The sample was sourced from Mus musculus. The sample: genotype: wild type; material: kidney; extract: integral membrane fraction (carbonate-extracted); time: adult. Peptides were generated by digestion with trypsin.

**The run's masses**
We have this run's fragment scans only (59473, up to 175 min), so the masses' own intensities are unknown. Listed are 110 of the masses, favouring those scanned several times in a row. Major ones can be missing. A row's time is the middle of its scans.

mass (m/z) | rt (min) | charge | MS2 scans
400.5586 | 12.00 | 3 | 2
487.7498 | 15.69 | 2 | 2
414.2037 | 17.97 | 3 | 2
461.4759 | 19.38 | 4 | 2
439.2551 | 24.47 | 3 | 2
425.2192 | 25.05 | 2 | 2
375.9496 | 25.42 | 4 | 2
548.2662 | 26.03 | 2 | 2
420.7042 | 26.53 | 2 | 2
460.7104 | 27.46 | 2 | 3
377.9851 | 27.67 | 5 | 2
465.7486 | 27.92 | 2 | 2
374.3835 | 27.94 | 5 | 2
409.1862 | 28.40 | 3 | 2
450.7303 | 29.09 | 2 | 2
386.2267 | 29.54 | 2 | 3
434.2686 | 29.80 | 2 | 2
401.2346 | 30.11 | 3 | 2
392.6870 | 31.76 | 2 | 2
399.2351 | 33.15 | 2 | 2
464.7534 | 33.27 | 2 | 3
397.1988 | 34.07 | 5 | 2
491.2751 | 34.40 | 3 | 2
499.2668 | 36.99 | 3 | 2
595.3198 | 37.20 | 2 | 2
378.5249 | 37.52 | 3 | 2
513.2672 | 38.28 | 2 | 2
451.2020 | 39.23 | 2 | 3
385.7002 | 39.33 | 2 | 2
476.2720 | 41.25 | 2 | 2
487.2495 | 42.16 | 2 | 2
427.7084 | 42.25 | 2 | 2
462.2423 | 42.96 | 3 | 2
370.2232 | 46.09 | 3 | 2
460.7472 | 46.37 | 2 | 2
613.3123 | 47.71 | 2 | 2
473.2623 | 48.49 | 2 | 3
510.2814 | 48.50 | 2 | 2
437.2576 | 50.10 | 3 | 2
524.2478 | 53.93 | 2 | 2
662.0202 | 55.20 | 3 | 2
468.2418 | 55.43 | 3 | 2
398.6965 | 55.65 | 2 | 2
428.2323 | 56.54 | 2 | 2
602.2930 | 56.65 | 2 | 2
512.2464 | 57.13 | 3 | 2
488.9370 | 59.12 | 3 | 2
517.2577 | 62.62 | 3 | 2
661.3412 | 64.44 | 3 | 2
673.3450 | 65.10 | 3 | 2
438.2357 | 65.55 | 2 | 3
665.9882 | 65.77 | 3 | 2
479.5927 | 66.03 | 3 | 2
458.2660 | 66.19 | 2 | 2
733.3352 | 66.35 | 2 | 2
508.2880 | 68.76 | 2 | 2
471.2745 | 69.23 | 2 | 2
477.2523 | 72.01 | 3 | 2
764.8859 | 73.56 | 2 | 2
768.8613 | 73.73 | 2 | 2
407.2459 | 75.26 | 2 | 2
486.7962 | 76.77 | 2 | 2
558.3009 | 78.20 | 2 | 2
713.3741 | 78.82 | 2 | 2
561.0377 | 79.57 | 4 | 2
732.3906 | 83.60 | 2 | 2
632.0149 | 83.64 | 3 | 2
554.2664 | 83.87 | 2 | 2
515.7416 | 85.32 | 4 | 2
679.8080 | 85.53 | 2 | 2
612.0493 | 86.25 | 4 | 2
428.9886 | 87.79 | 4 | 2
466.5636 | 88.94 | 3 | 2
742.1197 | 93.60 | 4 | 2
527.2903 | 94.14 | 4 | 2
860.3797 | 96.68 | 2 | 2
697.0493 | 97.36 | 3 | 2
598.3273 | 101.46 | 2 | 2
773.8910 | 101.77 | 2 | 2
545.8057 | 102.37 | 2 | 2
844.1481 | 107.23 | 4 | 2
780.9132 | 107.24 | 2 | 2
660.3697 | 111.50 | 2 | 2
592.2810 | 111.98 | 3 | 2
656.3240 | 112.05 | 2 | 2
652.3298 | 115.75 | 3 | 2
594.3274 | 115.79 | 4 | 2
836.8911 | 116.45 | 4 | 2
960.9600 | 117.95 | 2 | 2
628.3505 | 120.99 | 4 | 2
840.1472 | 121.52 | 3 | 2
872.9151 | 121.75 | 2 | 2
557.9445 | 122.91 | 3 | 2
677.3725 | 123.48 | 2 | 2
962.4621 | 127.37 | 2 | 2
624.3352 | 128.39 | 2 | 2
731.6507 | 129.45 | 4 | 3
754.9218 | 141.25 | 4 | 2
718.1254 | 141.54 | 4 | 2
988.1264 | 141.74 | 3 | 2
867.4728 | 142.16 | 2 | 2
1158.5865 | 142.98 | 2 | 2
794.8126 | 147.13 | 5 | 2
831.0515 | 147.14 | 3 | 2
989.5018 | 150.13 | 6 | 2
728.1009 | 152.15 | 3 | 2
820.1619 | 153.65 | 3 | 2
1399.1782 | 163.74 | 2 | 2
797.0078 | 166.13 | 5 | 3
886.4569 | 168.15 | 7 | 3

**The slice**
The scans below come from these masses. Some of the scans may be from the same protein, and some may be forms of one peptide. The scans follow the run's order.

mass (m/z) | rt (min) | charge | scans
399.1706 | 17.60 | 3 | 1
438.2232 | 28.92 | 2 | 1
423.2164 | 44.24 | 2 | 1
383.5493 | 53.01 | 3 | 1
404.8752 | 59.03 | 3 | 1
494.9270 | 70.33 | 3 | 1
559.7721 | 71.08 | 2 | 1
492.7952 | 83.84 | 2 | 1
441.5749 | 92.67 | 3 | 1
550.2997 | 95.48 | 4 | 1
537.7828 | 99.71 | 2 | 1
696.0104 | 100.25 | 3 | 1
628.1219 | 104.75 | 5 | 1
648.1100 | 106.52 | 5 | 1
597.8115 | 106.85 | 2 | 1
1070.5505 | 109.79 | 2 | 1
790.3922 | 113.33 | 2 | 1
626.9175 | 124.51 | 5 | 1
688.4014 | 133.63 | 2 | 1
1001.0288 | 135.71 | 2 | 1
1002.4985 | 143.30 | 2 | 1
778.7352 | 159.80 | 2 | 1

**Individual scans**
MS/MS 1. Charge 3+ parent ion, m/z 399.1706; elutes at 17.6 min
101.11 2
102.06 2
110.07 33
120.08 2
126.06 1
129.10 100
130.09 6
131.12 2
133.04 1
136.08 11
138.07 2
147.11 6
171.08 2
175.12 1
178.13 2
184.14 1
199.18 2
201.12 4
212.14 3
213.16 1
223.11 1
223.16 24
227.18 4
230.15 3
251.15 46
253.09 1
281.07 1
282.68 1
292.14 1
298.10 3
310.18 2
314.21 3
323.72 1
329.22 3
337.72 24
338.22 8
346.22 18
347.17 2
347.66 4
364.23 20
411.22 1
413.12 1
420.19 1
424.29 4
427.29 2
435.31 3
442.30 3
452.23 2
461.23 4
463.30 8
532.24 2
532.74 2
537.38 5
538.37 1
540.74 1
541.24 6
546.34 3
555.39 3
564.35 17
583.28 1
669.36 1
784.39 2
Annotation: none made
Call: not identified

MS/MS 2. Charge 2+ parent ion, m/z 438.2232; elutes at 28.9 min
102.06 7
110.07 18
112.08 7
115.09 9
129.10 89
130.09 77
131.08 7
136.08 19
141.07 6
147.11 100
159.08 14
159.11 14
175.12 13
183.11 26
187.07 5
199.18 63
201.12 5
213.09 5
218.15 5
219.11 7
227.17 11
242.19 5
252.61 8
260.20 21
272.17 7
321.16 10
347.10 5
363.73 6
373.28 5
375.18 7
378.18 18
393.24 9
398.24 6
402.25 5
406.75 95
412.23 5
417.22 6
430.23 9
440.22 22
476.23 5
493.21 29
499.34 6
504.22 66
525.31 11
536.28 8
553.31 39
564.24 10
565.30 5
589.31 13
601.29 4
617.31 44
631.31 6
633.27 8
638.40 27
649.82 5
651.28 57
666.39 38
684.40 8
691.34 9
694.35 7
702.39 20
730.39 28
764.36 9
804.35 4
Annotation: none made
Call: no peptide assigned

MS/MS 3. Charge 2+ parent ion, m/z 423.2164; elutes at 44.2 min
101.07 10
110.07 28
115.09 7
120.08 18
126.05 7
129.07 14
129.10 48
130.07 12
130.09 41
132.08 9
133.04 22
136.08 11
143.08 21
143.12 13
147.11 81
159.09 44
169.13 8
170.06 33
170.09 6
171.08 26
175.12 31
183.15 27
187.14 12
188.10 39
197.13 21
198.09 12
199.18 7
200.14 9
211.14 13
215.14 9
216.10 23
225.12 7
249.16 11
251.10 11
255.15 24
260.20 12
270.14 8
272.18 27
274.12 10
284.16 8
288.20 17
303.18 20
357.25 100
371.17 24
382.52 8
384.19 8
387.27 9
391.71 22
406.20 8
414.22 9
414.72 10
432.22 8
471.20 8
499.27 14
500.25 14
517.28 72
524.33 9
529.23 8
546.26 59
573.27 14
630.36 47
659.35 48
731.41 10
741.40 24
Annotation: 175.12 [y1+], 303.18 [y2+], 546.26 [y5+], 659.35 [y6+], 529.23 [y5-NH3+], 272.18 [a2+], 101.07 [imm Q], 159.09 [imm W]
Call: WIADGQR - moderate, 65%
From: tRNA (guanine(10)-N(2))-methyltransferase TRMT11 (Trmt11, Q9CWH5), if the peptide is right
Further peaks fit a co-eluting peptide: NTLC(+57.02)PIK [z=2] - 147.11 [y1+], 216.10 [b2+], 260.20 [y2+], 357.25 [y3+], 517.28 [y4+], 630.36 [y5+], 731.41 [y6+]

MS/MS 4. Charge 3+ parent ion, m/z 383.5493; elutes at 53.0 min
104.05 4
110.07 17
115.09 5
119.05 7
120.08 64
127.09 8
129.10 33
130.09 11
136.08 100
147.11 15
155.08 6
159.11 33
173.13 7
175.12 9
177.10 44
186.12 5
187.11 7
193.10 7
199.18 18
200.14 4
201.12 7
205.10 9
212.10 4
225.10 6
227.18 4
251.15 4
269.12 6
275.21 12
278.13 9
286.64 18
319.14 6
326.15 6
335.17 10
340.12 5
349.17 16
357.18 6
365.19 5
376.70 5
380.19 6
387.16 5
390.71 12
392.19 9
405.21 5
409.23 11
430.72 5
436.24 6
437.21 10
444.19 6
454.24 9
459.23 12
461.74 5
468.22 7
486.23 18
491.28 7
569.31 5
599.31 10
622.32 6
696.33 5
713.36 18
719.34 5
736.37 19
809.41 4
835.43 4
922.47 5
Annotation: 147.11 [y1+], 275.21 [y2+], 491.28 [y4+], 622.32 [y5+], 736.37 [y6+], 835.43 [y7+], 922.47 [y8+], 461.74 [y8++], 227.18 [b2+], 129.10 [y1-H2O+], 130.09 [y1-NH3+], 187.11 [y3-NH3++], 719.34 [y6-NH3+], 199.18 [a2+], 104.05 [imm M]
Call: ILSVNMTDKK - very high, 99%
From: Sucrase-isomaltase, intestinal (Mgam, A0A571BF69)
Further peaks fit a co-eluting peptide: KGPNGYGFNLHSDK [z=4] - 186.12 [b2+], 349.17 [y3+], 454.24 [b5+], 486.23 [y4+], 599.31 [y5+], 713.36 [y6+]

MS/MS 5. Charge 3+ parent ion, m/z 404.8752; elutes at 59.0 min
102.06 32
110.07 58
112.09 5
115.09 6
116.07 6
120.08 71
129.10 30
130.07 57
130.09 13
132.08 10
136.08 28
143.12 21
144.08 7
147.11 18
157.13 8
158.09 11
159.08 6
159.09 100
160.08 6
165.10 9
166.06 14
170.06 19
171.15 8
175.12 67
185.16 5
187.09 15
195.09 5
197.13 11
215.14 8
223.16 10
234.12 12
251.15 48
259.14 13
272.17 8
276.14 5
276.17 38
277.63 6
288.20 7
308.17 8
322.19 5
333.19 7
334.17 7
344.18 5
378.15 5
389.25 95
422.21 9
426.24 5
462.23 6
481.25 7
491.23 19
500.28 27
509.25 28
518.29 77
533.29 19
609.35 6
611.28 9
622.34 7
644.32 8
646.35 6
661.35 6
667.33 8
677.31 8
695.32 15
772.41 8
Annotation: 175.12 [y1+], 276.17 [y2+], 389.25 [y3+], 518.29 [y4+], 251.15 [b2+], 308.17 [b3+], 422.21 [b5+], 509.25 [b6+], 695.32 [b7+], 158.09 [y1-NH3+], 259.14 [y2-NH3+], 500.28 [y4-H2O+], 344.18 [y5-NH3++], 491.23 [b6-H2O+], 677.31 [b7-H2O+], 223.16 [a2+], 481.25 [a6+], 667.33 [a7+], 197.13 [int. LT-H2O], 215.14 [int. LT], 102.06 [imm E], 110.07 [imm H], 112.09 [imm R-NH3], 159.09 [imm W]
Call: LHGGGSWELTR - very high, 99%
From: Lysosomal cobalamin transporter ABCD4 (Abcd4, O89016)

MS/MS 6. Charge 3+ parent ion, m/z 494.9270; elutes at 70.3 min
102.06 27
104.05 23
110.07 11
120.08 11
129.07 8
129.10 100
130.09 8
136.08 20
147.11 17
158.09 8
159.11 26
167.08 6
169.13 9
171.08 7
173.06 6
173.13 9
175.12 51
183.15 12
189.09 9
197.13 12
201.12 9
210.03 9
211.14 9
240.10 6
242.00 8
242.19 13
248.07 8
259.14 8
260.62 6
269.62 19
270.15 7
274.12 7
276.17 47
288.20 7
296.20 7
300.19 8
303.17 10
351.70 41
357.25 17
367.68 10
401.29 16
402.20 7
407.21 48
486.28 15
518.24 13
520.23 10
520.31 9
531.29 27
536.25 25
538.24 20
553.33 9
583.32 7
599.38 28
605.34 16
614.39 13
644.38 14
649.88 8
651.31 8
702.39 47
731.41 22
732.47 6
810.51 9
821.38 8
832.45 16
Annotation: 175.12 [y1+], 531.29 [y4+], 644.38 [y5+], 731.41 [y6+], 832.45 [y7+], 538.24 [b4+], 269.62 [b4++], 158.09 [y1-NH3+], 520.23 [b4-H2O+], 260.62 [b4-H2O++], 367.68 [b6-H2O++], 821.38 [b7-H2O+], 102.06 [imm E], 110.07 [imm H]
Call: (+27.99)-RHESLTSLNLER - moderate, 75%
From: Protein FAM162A (Fam162a, Q9D6U8), if the peptide is right

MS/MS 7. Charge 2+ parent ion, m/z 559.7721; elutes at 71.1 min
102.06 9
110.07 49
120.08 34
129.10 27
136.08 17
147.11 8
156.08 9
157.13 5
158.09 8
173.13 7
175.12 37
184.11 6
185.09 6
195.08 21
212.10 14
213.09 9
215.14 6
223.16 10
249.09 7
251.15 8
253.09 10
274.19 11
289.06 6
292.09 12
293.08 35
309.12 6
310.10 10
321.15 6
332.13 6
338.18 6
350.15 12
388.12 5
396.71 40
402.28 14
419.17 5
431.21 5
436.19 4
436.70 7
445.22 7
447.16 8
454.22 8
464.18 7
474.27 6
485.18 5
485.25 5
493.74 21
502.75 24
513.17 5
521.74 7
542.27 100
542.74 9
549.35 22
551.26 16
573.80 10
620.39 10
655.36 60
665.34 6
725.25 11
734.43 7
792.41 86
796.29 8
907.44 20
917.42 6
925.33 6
Annotation: 175.12 [y1+], 542.27 [y4+], 655.36 [y5+], 213.09 [b2+], 350.15 [b3+], 464.18 [b4+], 158.09 [y1-NH3+], 445.22 [y7-NH3++], 493.74 [y8-NH3++], 195.08 [b2-H2O+], 332.13 [b3-H2O+], 447.16 [b4-NH3+], 185.09 [a2+], 436.19 [a4+], 551.26 [parent-NH3++], 110.07 [imm H], 120.08 [imm F], 136.08 [imm Y]
Call: DPHNIYFGR - high, 95%
From: tRNA (guanine(10)-N(2))-methyltransferase TRMT11 (Trmt11, Q9CWH5)

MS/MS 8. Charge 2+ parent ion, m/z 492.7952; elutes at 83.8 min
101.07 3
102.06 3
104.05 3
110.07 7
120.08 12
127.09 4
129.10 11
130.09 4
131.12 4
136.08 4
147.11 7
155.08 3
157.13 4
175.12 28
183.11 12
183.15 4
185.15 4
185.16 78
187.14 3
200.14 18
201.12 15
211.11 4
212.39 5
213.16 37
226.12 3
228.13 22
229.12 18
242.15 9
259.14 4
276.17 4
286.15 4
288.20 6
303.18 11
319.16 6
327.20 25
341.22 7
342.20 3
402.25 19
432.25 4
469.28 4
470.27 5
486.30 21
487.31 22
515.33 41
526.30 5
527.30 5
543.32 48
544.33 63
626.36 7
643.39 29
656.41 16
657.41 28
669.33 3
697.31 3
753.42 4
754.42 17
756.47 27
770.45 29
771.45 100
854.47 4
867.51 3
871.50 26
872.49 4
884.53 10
Annotation: 175.12 [y1+], 303.18 [y2+], 402.25 [y3+], 515.33 [y4+], 643.39 [y5+], 756.47 [y6+], 871.50 [y7+], 229.12 [b2+], 342.20 [b3+], 286.15 [y2-NH3+], 626.36 [y5-NH3+], 854.47 [y7-NH3+], 211.11 [b2-H2O+], 201.12 [a2+], 341.22 [int. QLV], 469.28 [int. QLVQ], 101.07 [imm Q]
Call: LDLQLVQR - very high, 99%
From: Lysosomal cobalamin transporter ABCD4 (Abcd4, O89016)
Further peaks fit a co-eluting peptide: VLNLGPITR [z=2] - 213.16 [b2+], 276.17 [y2+], 327.20 [b3+], 486.30 [y4+], 543.32 [y5+], 656.41 [y6+], 770.45 [y7+]

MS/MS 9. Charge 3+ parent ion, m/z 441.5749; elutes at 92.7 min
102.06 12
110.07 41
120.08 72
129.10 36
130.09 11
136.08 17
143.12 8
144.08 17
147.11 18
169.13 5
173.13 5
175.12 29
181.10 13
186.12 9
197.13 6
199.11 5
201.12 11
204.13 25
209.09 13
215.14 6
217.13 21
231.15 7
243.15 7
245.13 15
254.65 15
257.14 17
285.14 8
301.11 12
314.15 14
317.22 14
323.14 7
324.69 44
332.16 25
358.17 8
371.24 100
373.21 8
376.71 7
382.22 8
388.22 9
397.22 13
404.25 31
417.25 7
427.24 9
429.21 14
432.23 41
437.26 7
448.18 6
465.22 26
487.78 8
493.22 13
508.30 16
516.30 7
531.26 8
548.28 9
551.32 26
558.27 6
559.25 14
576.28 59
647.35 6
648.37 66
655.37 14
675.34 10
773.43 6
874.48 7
Annotation: 147.11 [y1+], 204.13 [y2+], 317.22 [y3+], 404.25 [y4+], 551.32 [y5+], 648.37 [y6+], 324.69 [y6++], 243.15 [b2+], 358.17 [b3+], 429.21 [b4+], 576.28 [b5+], 675.34 [b6+], 129.10 [y1-H2O+], 130.09 [y1-NH3+], 186.12 [y2-H2O+], 558.27 [b5-H2O+], 559.25 [b5-NH3+], 548.28 [a5+], 647.35 [a6+], 301.11 [int. NDA], 314.15 [int. PFS-H2O], 332.16 [int. PFS], 448.18 [int. NDAF], 120.08 [imm F]
Call: KNDAFVPFSIGK - very high, 99%
From: Cytochrome P450 2A5 (Cyp2a5, P20852)

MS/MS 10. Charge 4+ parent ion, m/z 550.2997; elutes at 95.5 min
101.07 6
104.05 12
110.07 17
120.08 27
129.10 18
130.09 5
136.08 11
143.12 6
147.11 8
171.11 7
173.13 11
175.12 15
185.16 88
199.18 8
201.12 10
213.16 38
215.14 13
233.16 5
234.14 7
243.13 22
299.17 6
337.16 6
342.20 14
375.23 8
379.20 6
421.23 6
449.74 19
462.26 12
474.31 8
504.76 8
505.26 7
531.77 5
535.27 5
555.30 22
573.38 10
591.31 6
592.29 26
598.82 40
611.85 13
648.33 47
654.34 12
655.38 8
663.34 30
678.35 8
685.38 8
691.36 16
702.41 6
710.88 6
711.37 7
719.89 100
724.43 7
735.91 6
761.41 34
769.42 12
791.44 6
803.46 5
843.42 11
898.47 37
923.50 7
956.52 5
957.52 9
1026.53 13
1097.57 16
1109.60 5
Annotation: 147.11 [y1+], 923.50 [y8+], 1109.60 [y10+], 555.30 [y10++], 611.85 [y11++], 685.38 [y12++], 735.91 [y13++], 171.11 [b2+], 299.17 [b3+], 1026.53 [b19++], 129.10 [y1-H2O+], 130.09 [y1-NH3+], 143.12 [a2+], 101.07 [imm Q], 104.05 [imm M], 110.07 [imm H], 120.08 [imm F]
Call: IGQQLGMTFISVGHRPSLEK - high, 90%
From: Lysosomal cobalamin transporter ABCD4 (Abcd4, O89016)
Further peaks fit a co-eluting peptide: LVLEVAQHLGESTVR [z=3] - 175.12 [y1+], 213.16 [b2+], 375.23 [y3+], 462.26 [y4+], 591.31 [y5+], 648.33 [y6+], 761.41 [y7+], 898.47 [y8+], 1097.57 [y10+]

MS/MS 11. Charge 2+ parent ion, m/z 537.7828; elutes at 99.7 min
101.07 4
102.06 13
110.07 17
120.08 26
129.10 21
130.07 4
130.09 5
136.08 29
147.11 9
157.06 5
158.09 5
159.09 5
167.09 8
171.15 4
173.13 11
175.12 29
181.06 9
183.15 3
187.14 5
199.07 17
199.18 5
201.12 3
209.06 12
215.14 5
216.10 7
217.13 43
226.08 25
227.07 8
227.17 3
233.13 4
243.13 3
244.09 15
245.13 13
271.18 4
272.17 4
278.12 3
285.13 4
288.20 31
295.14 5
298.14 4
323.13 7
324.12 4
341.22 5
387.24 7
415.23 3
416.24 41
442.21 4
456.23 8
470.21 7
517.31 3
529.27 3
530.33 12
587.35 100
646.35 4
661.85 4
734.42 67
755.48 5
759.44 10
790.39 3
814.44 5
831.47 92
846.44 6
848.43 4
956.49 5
Annotation: 175.12 [y1+], 288.20 [y2+], 530.33 [y4+], 587.35 [y5+], 734.42 [y6+], 831.47 [y7+], 416.24 [y7++], 244.09 [b2+], 158.09 [y1-NH3+], 271.18 [y2-NH3+], 814.44 [y7-NH3+], 226.08 [b2-H2O+], 227.07 [b2-NH3+], 323.13 [b3-H2O+], 324.12 [b3-NH3+], 470.21 [b4-H2O+], 102.06 [a1+], 216.10 [a2+], 529.27 [parent-NH3++], 215.14 [int. IE-CO], 217.13 [int. PF-CO], 243.13 [int. IE], 245.13 [int. PF], 120.08 [imm F]
Call: ENPFGIEIR - very high, 99%
From: Sucrase-isomaltase, intestinal (Mgam, A0A571BF69)

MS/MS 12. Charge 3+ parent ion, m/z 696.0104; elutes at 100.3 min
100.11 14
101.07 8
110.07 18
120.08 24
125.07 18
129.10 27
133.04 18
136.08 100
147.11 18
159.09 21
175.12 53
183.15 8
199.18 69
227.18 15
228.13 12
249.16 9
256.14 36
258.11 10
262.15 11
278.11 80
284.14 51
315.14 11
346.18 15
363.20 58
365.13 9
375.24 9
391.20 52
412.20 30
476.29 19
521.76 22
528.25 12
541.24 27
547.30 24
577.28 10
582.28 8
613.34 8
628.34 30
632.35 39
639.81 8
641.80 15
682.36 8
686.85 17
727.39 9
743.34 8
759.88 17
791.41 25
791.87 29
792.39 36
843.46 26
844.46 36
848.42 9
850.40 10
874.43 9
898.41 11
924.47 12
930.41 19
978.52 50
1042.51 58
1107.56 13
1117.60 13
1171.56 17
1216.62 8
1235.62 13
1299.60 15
Annotation: 175.12 [y1+], 262.15 [y2+], 375.24 [y3+], 613.34 [y5+], 727.39 [y6+], 1042.51 [y9+], 521.76 [y9++], 1171.56 [y10+], 1299.60 [y11+], 743.34 [y12++], 791.87 [y13++], 848.42 [y14++], 278.11 [b3+], 391.20 [b4+], 978.52 [y9-CH4SO+], 1107.56 [y10-CH4SO+], 577.28 [y10-H2O++], 641.80 [y11-NH3++], 759.88 [y13-CH4SO++], 363.20 [a4+], 412.20 [int. PWQ], 541.24 [int. PWQE], 101.07 [imm Q], 110.07 [imm H], 136.08 [imm Y], 159.09 [imm W]
Call: GGYILPWQEPAM(+15.99)NTHLSR - very high, 99%
From: Sucrase-isomaltase, intestinal (Mgam, A0A571BF69)

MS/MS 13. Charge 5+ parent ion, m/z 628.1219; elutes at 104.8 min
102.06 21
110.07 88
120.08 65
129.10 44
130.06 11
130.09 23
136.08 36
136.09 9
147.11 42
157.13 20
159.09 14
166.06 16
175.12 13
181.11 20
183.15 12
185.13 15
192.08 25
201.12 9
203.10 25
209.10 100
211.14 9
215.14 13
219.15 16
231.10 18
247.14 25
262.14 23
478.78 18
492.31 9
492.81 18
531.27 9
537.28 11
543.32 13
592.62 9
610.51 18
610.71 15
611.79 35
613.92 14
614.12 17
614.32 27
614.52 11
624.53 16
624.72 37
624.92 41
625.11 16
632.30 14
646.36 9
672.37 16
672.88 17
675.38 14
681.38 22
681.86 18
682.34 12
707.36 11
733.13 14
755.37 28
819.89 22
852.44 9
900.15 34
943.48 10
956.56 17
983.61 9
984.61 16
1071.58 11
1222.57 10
Annotation: 147.11 [y1+], 262.14 [y2+], 531.27 [y8++], 632.30 [y10++], 755.37 [y12++], 819.89 [y13++], 592.62 [y14+++], 900.15 [y23+++], 209.10 [b2+], 681.38 [b13++], 129.10 [y1-H2O+], 130.09 [y1-NH3+], 672.37 [b13-H2O++], 672.88 [b13-NH3++], 181.11 [a2+], 624.53 [parent-H2O^5], 624.72 [parent-NH3^5], 183.15 [int. PL-CO], 201.12 [int. TV], 203.10 [int. TE-CO], 211.14 [int. PL], 219.15 [int. FV-CO], 231.10 [int. TE], 247.14 [int. FV], 102.06 [imm E], 110.07 [imm H], 120.08 [imm F], 159.09 [imm W], 624.92 [parent-NH3^5 13C]
Call: AHTEGSTVVRPLLHEFVSDRETWNIDK - high, 90%
From: Sucrase-isomaltase, intestinal (Mgam, A0A571BF69)

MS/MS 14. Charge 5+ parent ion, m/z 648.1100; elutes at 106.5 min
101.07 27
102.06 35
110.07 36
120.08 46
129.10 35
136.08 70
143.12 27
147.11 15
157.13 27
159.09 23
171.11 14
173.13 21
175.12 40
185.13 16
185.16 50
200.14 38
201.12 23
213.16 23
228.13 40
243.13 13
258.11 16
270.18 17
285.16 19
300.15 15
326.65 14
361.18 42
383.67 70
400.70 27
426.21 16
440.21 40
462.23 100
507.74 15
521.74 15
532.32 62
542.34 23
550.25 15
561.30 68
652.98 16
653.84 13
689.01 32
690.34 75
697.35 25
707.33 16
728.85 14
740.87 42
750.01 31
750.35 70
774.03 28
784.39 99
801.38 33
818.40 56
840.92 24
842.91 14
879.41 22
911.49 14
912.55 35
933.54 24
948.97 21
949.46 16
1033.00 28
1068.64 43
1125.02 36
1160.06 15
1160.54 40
Annotation: 175.12 [y1+], 361.18 [y3+], 462.23 [y4+], 561.30 [y5+], 690.34 [y6+], 818.40 [y7+], 326.65 [b5++], 383.67 [b6++], 879.41 [b7+], 440.21 [b7++], 521.74 [b8++], 550.25 [b9++], 750.01 [b18+++], 400.70 [y7-H2O++], 300.15 [int. EAV], 101.07 [imm Q], 102.06 [imm E], 110.07 [imm H], 136.08 [imm Y], 159.09 [imm W], 750.35 [b18+++ 13C]
Call: HYDVHNLYGWSQTRPTYEAVQEVTGER selected as M+1 - very high, 98%
From: Sucrase-isomaltase, intestinal (Mgam, A0A571BF69)

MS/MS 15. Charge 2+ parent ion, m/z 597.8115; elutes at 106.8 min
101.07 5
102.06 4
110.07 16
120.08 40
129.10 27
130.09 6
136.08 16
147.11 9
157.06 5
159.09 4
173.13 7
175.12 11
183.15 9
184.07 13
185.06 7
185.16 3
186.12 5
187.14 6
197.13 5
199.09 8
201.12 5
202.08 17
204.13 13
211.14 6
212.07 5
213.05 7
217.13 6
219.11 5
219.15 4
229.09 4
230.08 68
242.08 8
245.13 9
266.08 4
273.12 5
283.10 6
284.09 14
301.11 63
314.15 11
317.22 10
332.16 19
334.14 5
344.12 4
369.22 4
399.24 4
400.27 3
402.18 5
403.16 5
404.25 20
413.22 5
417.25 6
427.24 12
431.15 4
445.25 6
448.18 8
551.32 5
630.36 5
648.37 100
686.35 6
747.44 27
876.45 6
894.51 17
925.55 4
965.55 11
Compared with scan 9, the neutral mass is about 128.09 Da lighter. Recurring here: that scan's y1+, y2+, y3+, y4+, y5+ and y6+. Shifted by that mass: scan 9's b3+ to 230.08 (b2+ here), b4+ to 301.11 (b3+ here), b5+ to 448.18 (b4+ here).
Annotation: 147.11 [y1+], 204.13 [y2+], 317.22 [y3+], 404.25 [y4+], 551.32 [y5+], 648.37 [y6+], 747.44 [y7+], 894.51 [y8+], 965.55 [y9+], 230.08 [b2+], 301.11 [b3+], 448.18 [b4+], 129.10 [y1-H2O+], 130.09 [y1-NH3+], 186.12 [y2-H2O+], 630.36 [y6-H2O+], 212.07 [b2-H2O+], 213.05 [b2-NH3+], 283.10 [b3-H2O+], 284.09 [b3-NH3+], 431.15 [b4-NH3+], 202.08 [a2+], 273.12 [a3+], 173.13 [int. SI-CO], 197.13 [int. VP], 201.12 [int. SI], 217.13 [int. PF-CO], 219.11 [int. AF], 245.13 [int. PF], 314.15 [int. PFS-H2O], 332.16 [int. PFS], 334.14 [int. DAF], 445.25 [int. PFSI], 120.08 [imm F]
Call: NDAFVPFSIGK - very high, 99%
From: Cytochrome P450 2A5 (Cyp2a5, P20852)

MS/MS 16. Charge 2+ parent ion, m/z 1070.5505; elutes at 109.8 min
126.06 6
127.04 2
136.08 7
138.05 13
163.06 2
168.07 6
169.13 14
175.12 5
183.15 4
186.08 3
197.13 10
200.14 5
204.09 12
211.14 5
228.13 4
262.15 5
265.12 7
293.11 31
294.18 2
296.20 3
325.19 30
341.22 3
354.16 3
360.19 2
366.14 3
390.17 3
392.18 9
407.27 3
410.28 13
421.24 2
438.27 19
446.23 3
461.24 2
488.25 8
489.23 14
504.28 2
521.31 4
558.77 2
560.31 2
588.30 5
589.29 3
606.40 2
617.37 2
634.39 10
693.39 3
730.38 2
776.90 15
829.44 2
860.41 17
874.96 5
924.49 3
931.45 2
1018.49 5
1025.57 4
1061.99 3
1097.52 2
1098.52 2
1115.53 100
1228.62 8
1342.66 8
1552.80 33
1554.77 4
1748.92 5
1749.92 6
Annotation: 175.12 [y1+], 262.15 [y2+], 488.25 [y4+], 589.29 [y5+], 860.41 [y8+], 931.45 [y9+], 1018.49 [y10+], 1115.53 [y11+], 1228.62 [y12+], 1342.66 [y13+], 1552.80 [y15+], 776.90 [y15++], 1748.92 [y17+], 874.96 [y17++], 924.49 [y18++], 293.11 [b2+], 392.18 [b3+], 489.23 [b4+], 588.30 [b5+], 1025.57 [b9+], 1749.92 [b17+], 1097.52 [y11-H2O+], 1098.52 [y11-NH3+], 265.12 [a2+], 461.24 [a4+], 560.31 [a5+], 169.13 [int. VP-CO], 183.15 [int. PL-CO], 197.13 [int. VP], 200.14 [int. LN-CO], 211.14 [int. PL], 228.13 [int. LN], 294.18 [int. PVP], 296.20 [int. VPV], 325.19 [int. PLN], 341.22 [int. LNI], 407.27 [int. PVPL], 438.27 [int. PLNI], 521.31 [int. PVPLN], 634.39 [int. PVPLNI], 136.08 [imm Y]
Call: YEVPVPLNIPSAPSSTPESR - very high, 99%
From: Sucrase-isomaltase, intestinal (Mgam, A0A571BF69)

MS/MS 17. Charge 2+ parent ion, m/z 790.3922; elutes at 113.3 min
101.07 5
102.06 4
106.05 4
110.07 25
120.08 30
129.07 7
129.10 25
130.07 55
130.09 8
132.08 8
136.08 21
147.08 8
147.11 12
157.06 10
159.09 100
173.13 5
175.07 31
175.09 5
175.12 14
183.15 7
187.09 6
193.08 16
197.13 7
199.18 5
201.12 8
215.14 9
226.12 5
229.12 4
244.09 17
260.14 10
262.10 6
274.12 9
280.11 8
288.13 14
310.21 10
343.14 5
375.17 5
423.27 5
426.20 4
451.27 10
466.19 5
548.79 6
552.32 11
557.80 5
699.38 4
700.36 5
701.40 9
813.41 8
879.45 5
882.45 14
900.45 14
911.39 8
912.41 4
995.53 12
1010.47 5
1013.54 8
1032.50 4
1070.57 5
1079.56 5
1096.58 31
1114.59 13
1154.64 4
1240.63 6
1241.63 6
Annotation: 106.05 [y1+], 193.08 [y2+], 280.11 [y3+], 466.19 [y4+], 201.12 [b2+], 451.27 [b4+], 552.32 [b5+], 699.38 [b6+], 900.45 [b8+], 1013.54 [b9+], 1114.59 [b10+], 557.80 [b10++], 175.07 [y2-H2O+], 262.10 [y3-H2O+], 882.45 [b8-H2O+], 995.53 [b9-H2O+], 1096.58 [b10-H2O+], 548.79 [b10-H2O++], 173.13 [a2+], 423.27 [a4+], 197.13 [int. LT-H2O], 215.14 [int. LT], 260.14 [int. TW-CO], 274.12 [int. WS], 288.13 [int. TW], 375.17 [int. TWS], 110.07 [imm H], 120.08 [imm F], 159.09 [imm W]
Call: ISLHTFNSLTWSSS - very high, 99%
From: Sucrase-isomaltase, intestinal (Mgam, A0A571BF69)

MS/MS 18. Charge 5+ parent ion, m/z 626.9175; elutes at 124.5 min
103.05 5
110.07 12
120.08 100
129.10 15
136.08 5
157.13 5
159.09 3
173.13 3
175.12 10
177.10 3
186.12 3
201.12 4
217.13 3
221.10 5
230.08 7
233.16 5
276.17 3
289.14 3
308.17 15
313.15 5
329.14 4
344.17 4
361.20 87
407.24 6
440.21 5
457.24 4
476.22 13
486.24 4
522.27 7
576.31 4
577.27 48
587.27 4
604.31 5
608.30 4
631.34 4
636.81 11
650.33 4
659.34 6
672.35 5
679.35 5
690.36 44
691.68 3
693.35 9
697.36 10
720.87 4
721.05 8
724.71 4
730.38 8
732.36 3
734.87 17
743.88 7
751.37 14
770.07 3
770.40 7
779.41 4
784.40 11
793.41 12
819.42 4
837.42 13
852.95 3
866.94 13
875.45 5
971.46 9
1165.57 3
Annotation: none made
Call: unassigned

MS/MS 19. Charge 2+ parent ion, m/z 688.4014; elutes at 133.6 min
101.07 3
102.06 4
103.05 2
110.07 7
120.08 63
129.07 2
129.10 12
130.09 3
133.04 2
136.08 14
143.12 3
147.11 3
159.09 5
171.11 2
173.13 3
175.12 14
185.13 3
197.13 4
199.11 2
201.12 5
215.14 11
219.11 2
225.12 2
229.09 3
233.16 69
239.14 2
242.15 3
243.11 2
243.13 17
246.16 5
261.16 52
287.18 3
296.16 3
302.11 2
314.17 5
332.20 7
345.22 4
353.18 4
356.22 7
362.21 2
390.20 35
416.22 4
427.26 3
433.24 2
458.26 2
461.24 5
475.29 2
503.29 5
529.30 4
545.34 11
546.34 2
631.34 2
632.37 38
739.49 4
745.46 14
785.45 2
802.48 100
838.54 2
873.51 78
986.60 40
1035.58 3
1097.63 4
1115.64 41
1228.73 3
Annotation: 175.12 [y1+], 246.16 [y2+], 345.22 [y3+], 545.34 [y5+], 632.37 [y6+], 745.46 [y7+], 802.48 [y8+], 873.51 [y9+], 986.60 [y10+], 1115.64 [y11+], 1228.73 [y12+], 261.16 [b2+], 390.20 [b3+], 503.29 [b4+], 631.34 [b6+], 785.45 [y8-NH3+], 1097.63 [y11-H2O+], 233.16 [a2+], 362.21 [a3+], 475.29 [a4+], 101.07 [int. AG-CO], 129.07 [int. AG], 143.12 [int. GL-CO], 171.11 [int. GL], 173.13 [int. LS-CO], 185.13 [int. LA], 201.12 [int. LS], 215.14 [int. LE-CO], 225.12 [int. LE-H2O], 242.15 [int. LAG], 243.13 [int. LE], 296.16 [int. ELA-H2O], 314.17 [int. ELA], 356.22 [int. LEL], 427.26 [int. LELA], 102.06 [imm E], 120.08 [imm F]
Call: FLELAGLSSLVAR - very high, 99%
From: Lysosomal cobalamin transporter ABCD4 (Abcd4, O89016)

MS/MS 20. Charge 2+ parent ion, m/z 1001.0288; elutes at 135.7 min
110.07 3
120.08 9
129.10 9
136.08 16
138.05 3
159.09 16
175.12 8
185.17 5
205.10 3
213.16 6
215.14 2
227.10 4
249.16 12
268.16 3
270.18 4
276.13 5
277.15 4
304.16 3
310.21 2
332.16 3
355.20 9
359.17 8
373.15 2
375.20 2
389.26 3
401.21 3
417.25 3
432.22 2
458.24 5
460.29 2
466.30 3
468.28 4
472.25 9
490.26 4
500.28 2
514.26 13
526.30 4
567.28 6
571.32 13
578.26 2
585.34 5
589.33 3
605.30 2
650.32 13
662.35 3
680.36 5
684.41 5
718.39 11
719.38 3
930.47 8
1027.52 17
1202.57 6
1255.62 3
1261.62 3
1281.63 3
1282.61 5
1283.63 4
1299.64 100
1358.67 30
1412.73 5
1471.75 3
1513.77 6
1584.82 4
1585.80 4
Annotation: 175.12 [y1+], 1202.57 [y10+], 1299.64 [y11+], 650.32 [y11++], 1412.73 [y12+], 1513.77 [y13+], 1584.82 [y14+], 213.16 [b2+], 270.18 [b3+], 417.25 [b4+], 589.33 [b6+], 1281.63 [y11-H2O+], 1282.61 [y11-NH3+], 571.32 [b6-H2O+], 684.41 [b7-H2O+], 185.17 [a2+], 389.26 [a4+], 205.10 [int. GF], 215.14 [int. TI], 276.13 [int. GFA], 304.16 [int. VGF], 375.20 [int. VGFA], 120.08 [imm F], 136.08 [imm Y]
Call: LVGFATIPPTYTMSFLSR - high, 90%
From: Cytochrome P450 2A5 (Cyp2a5, P20852)
Further peaks fit a co-eluting peptide: YLWDASVEPDPEKIPSFPPDLGFPER [z=3] - 277.15 [b2+], 401.21 [y3+], 578.26 [b4+], 605.30 [y5+], 718.39 [y6+], 930.47 [y8+], 1027.52 [y9+], 1261.62 [y11+], 1358.67 [y12+], 1471.75 [y13+]

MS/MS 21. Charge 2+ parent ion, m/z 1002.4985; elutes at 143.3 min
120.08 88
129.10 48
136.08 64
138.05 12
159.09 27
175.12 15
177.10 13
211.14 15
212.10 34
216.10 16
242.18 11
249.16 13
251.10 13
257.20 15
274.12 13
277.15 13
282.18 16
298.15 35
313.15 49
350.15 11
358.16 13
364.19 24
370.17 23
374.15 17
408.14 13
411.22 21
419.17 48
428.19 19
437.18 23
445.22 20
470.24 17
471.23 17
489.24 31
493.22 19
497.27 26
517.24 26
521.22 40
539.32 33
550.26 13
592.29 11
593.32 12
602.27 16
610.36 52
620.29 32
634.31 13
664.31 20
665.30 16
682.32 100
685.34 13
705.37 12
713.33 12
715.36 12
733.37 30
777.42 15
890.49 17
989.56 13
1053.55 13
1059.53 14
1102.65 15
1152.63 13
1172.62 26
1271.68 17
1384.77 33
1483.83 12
Annotation: none made
Call: none found
Part of the spectrum fits: GMGGAFVLVLYDEIKKYT [z=2] - 374.15 [b5+], 411.22 [y3+], 521.22 [b6+], 539.32 [y4+], 620.29 [b7+], 733.37 [b8+], 1172.62 [y9+], 1271.68 [y10+], 1384.77 [y11+], 1483.83 [y12+]

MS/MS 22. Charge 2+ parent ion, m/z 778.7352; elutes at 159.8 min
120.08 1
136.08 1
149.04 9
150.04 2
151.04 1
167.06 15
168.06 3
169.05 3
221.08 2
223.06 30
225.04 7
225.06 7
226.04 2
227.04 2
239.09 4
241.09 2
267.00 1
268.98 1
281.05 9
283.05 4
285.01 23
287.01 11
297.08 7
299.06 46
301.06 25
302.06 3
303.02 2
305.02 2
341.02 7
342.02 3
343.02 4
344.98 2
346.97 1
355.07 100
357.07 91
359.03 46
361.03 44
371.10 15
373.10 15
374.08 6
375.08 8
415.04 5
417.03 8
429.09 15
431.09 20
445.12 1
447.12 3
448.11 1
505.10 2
Annotation: none made
Call: no confident match

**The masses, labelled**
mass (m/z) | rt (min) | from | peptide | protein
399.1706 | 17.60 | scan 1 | unassigned | -
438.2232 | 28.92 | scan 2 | unassigned | -
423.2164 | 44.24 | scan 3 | WIADGQR (uncertain) | Trmt11, if the peptide is right
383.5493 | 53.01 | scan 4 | ILSVNMTDKK | Mgam
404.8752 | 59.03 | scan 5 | LHGGGSWELTR | Abcd4
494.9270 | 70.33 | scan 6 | (+27.99)-RHESLTSLNLER (uncertain) | Fam162a, if the peptide is right
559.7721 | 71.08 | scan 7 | DPHNIYFGR | Trmt11
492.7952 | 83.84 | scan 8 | LDLQLVQR | Abcd4
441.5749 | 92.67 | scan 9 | KNDAFVPFSIGK | Cyp2a5
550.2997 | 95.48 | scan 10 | IGQQLGMTFISVGHRPSLEK | Abcd4
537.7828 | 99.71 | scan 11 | ENPFGIEIR | Mgam
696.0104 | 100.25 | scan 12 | GGYILPWQEPAM(+15.99)NTHLSR | Mgam
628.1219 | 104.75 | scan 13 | AHTEGSTVVRPLLHEFVSDRETWNIDK | Mgam
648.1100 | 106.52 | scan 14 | HYDVHNLYGWSQTRPTYEAVQEVTGER selected as M+1 | Mgam
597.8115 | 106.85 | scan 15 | NDAFVPFSIGK | Cyp2a5
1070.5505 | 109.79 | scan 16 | YEVPVPLNIPSAPSSTPESR | Mgam
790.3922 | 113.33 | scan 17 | ISLHTFNSLTWSSS | Mgam
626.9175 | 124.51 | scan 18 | unassigned | -
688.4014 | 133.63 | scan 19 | FLELAGLSSLVAR | Abcd4
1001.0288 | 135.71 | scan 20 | LVGFATIPPTYTMSFLSR | Cyp2a5
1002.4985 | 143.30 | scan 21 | unassigned | -
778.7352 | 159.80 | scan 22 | unassigned | -

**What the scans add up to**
- Scans 4, 11, 12, 13, 14, 16 and 17: 7 peptides of Sucrase-isomaltase, intestinal (Mgam, A0A571BF69). These scans cover residues 2825-2844, 2852-2860, 3241-3267, 3389-3415, 3476-3493 and 3593-3616 of its 3616 residues.
- Scans 5, 8, 10 and 19: 4 peptides of Lysosomal cobalamin transporter ABCD4 (Abcd4, O89016). These scans cover residues 16-23, 496-508, 565-584 and 592-602 of its 606 residues.
- Scans 9, 15 and 20: 3 peptides of Cytochrome P450 2A5 (Cyp2a5, P20852). These scans cover residues 425-436 and 477-494 of its 494 residues.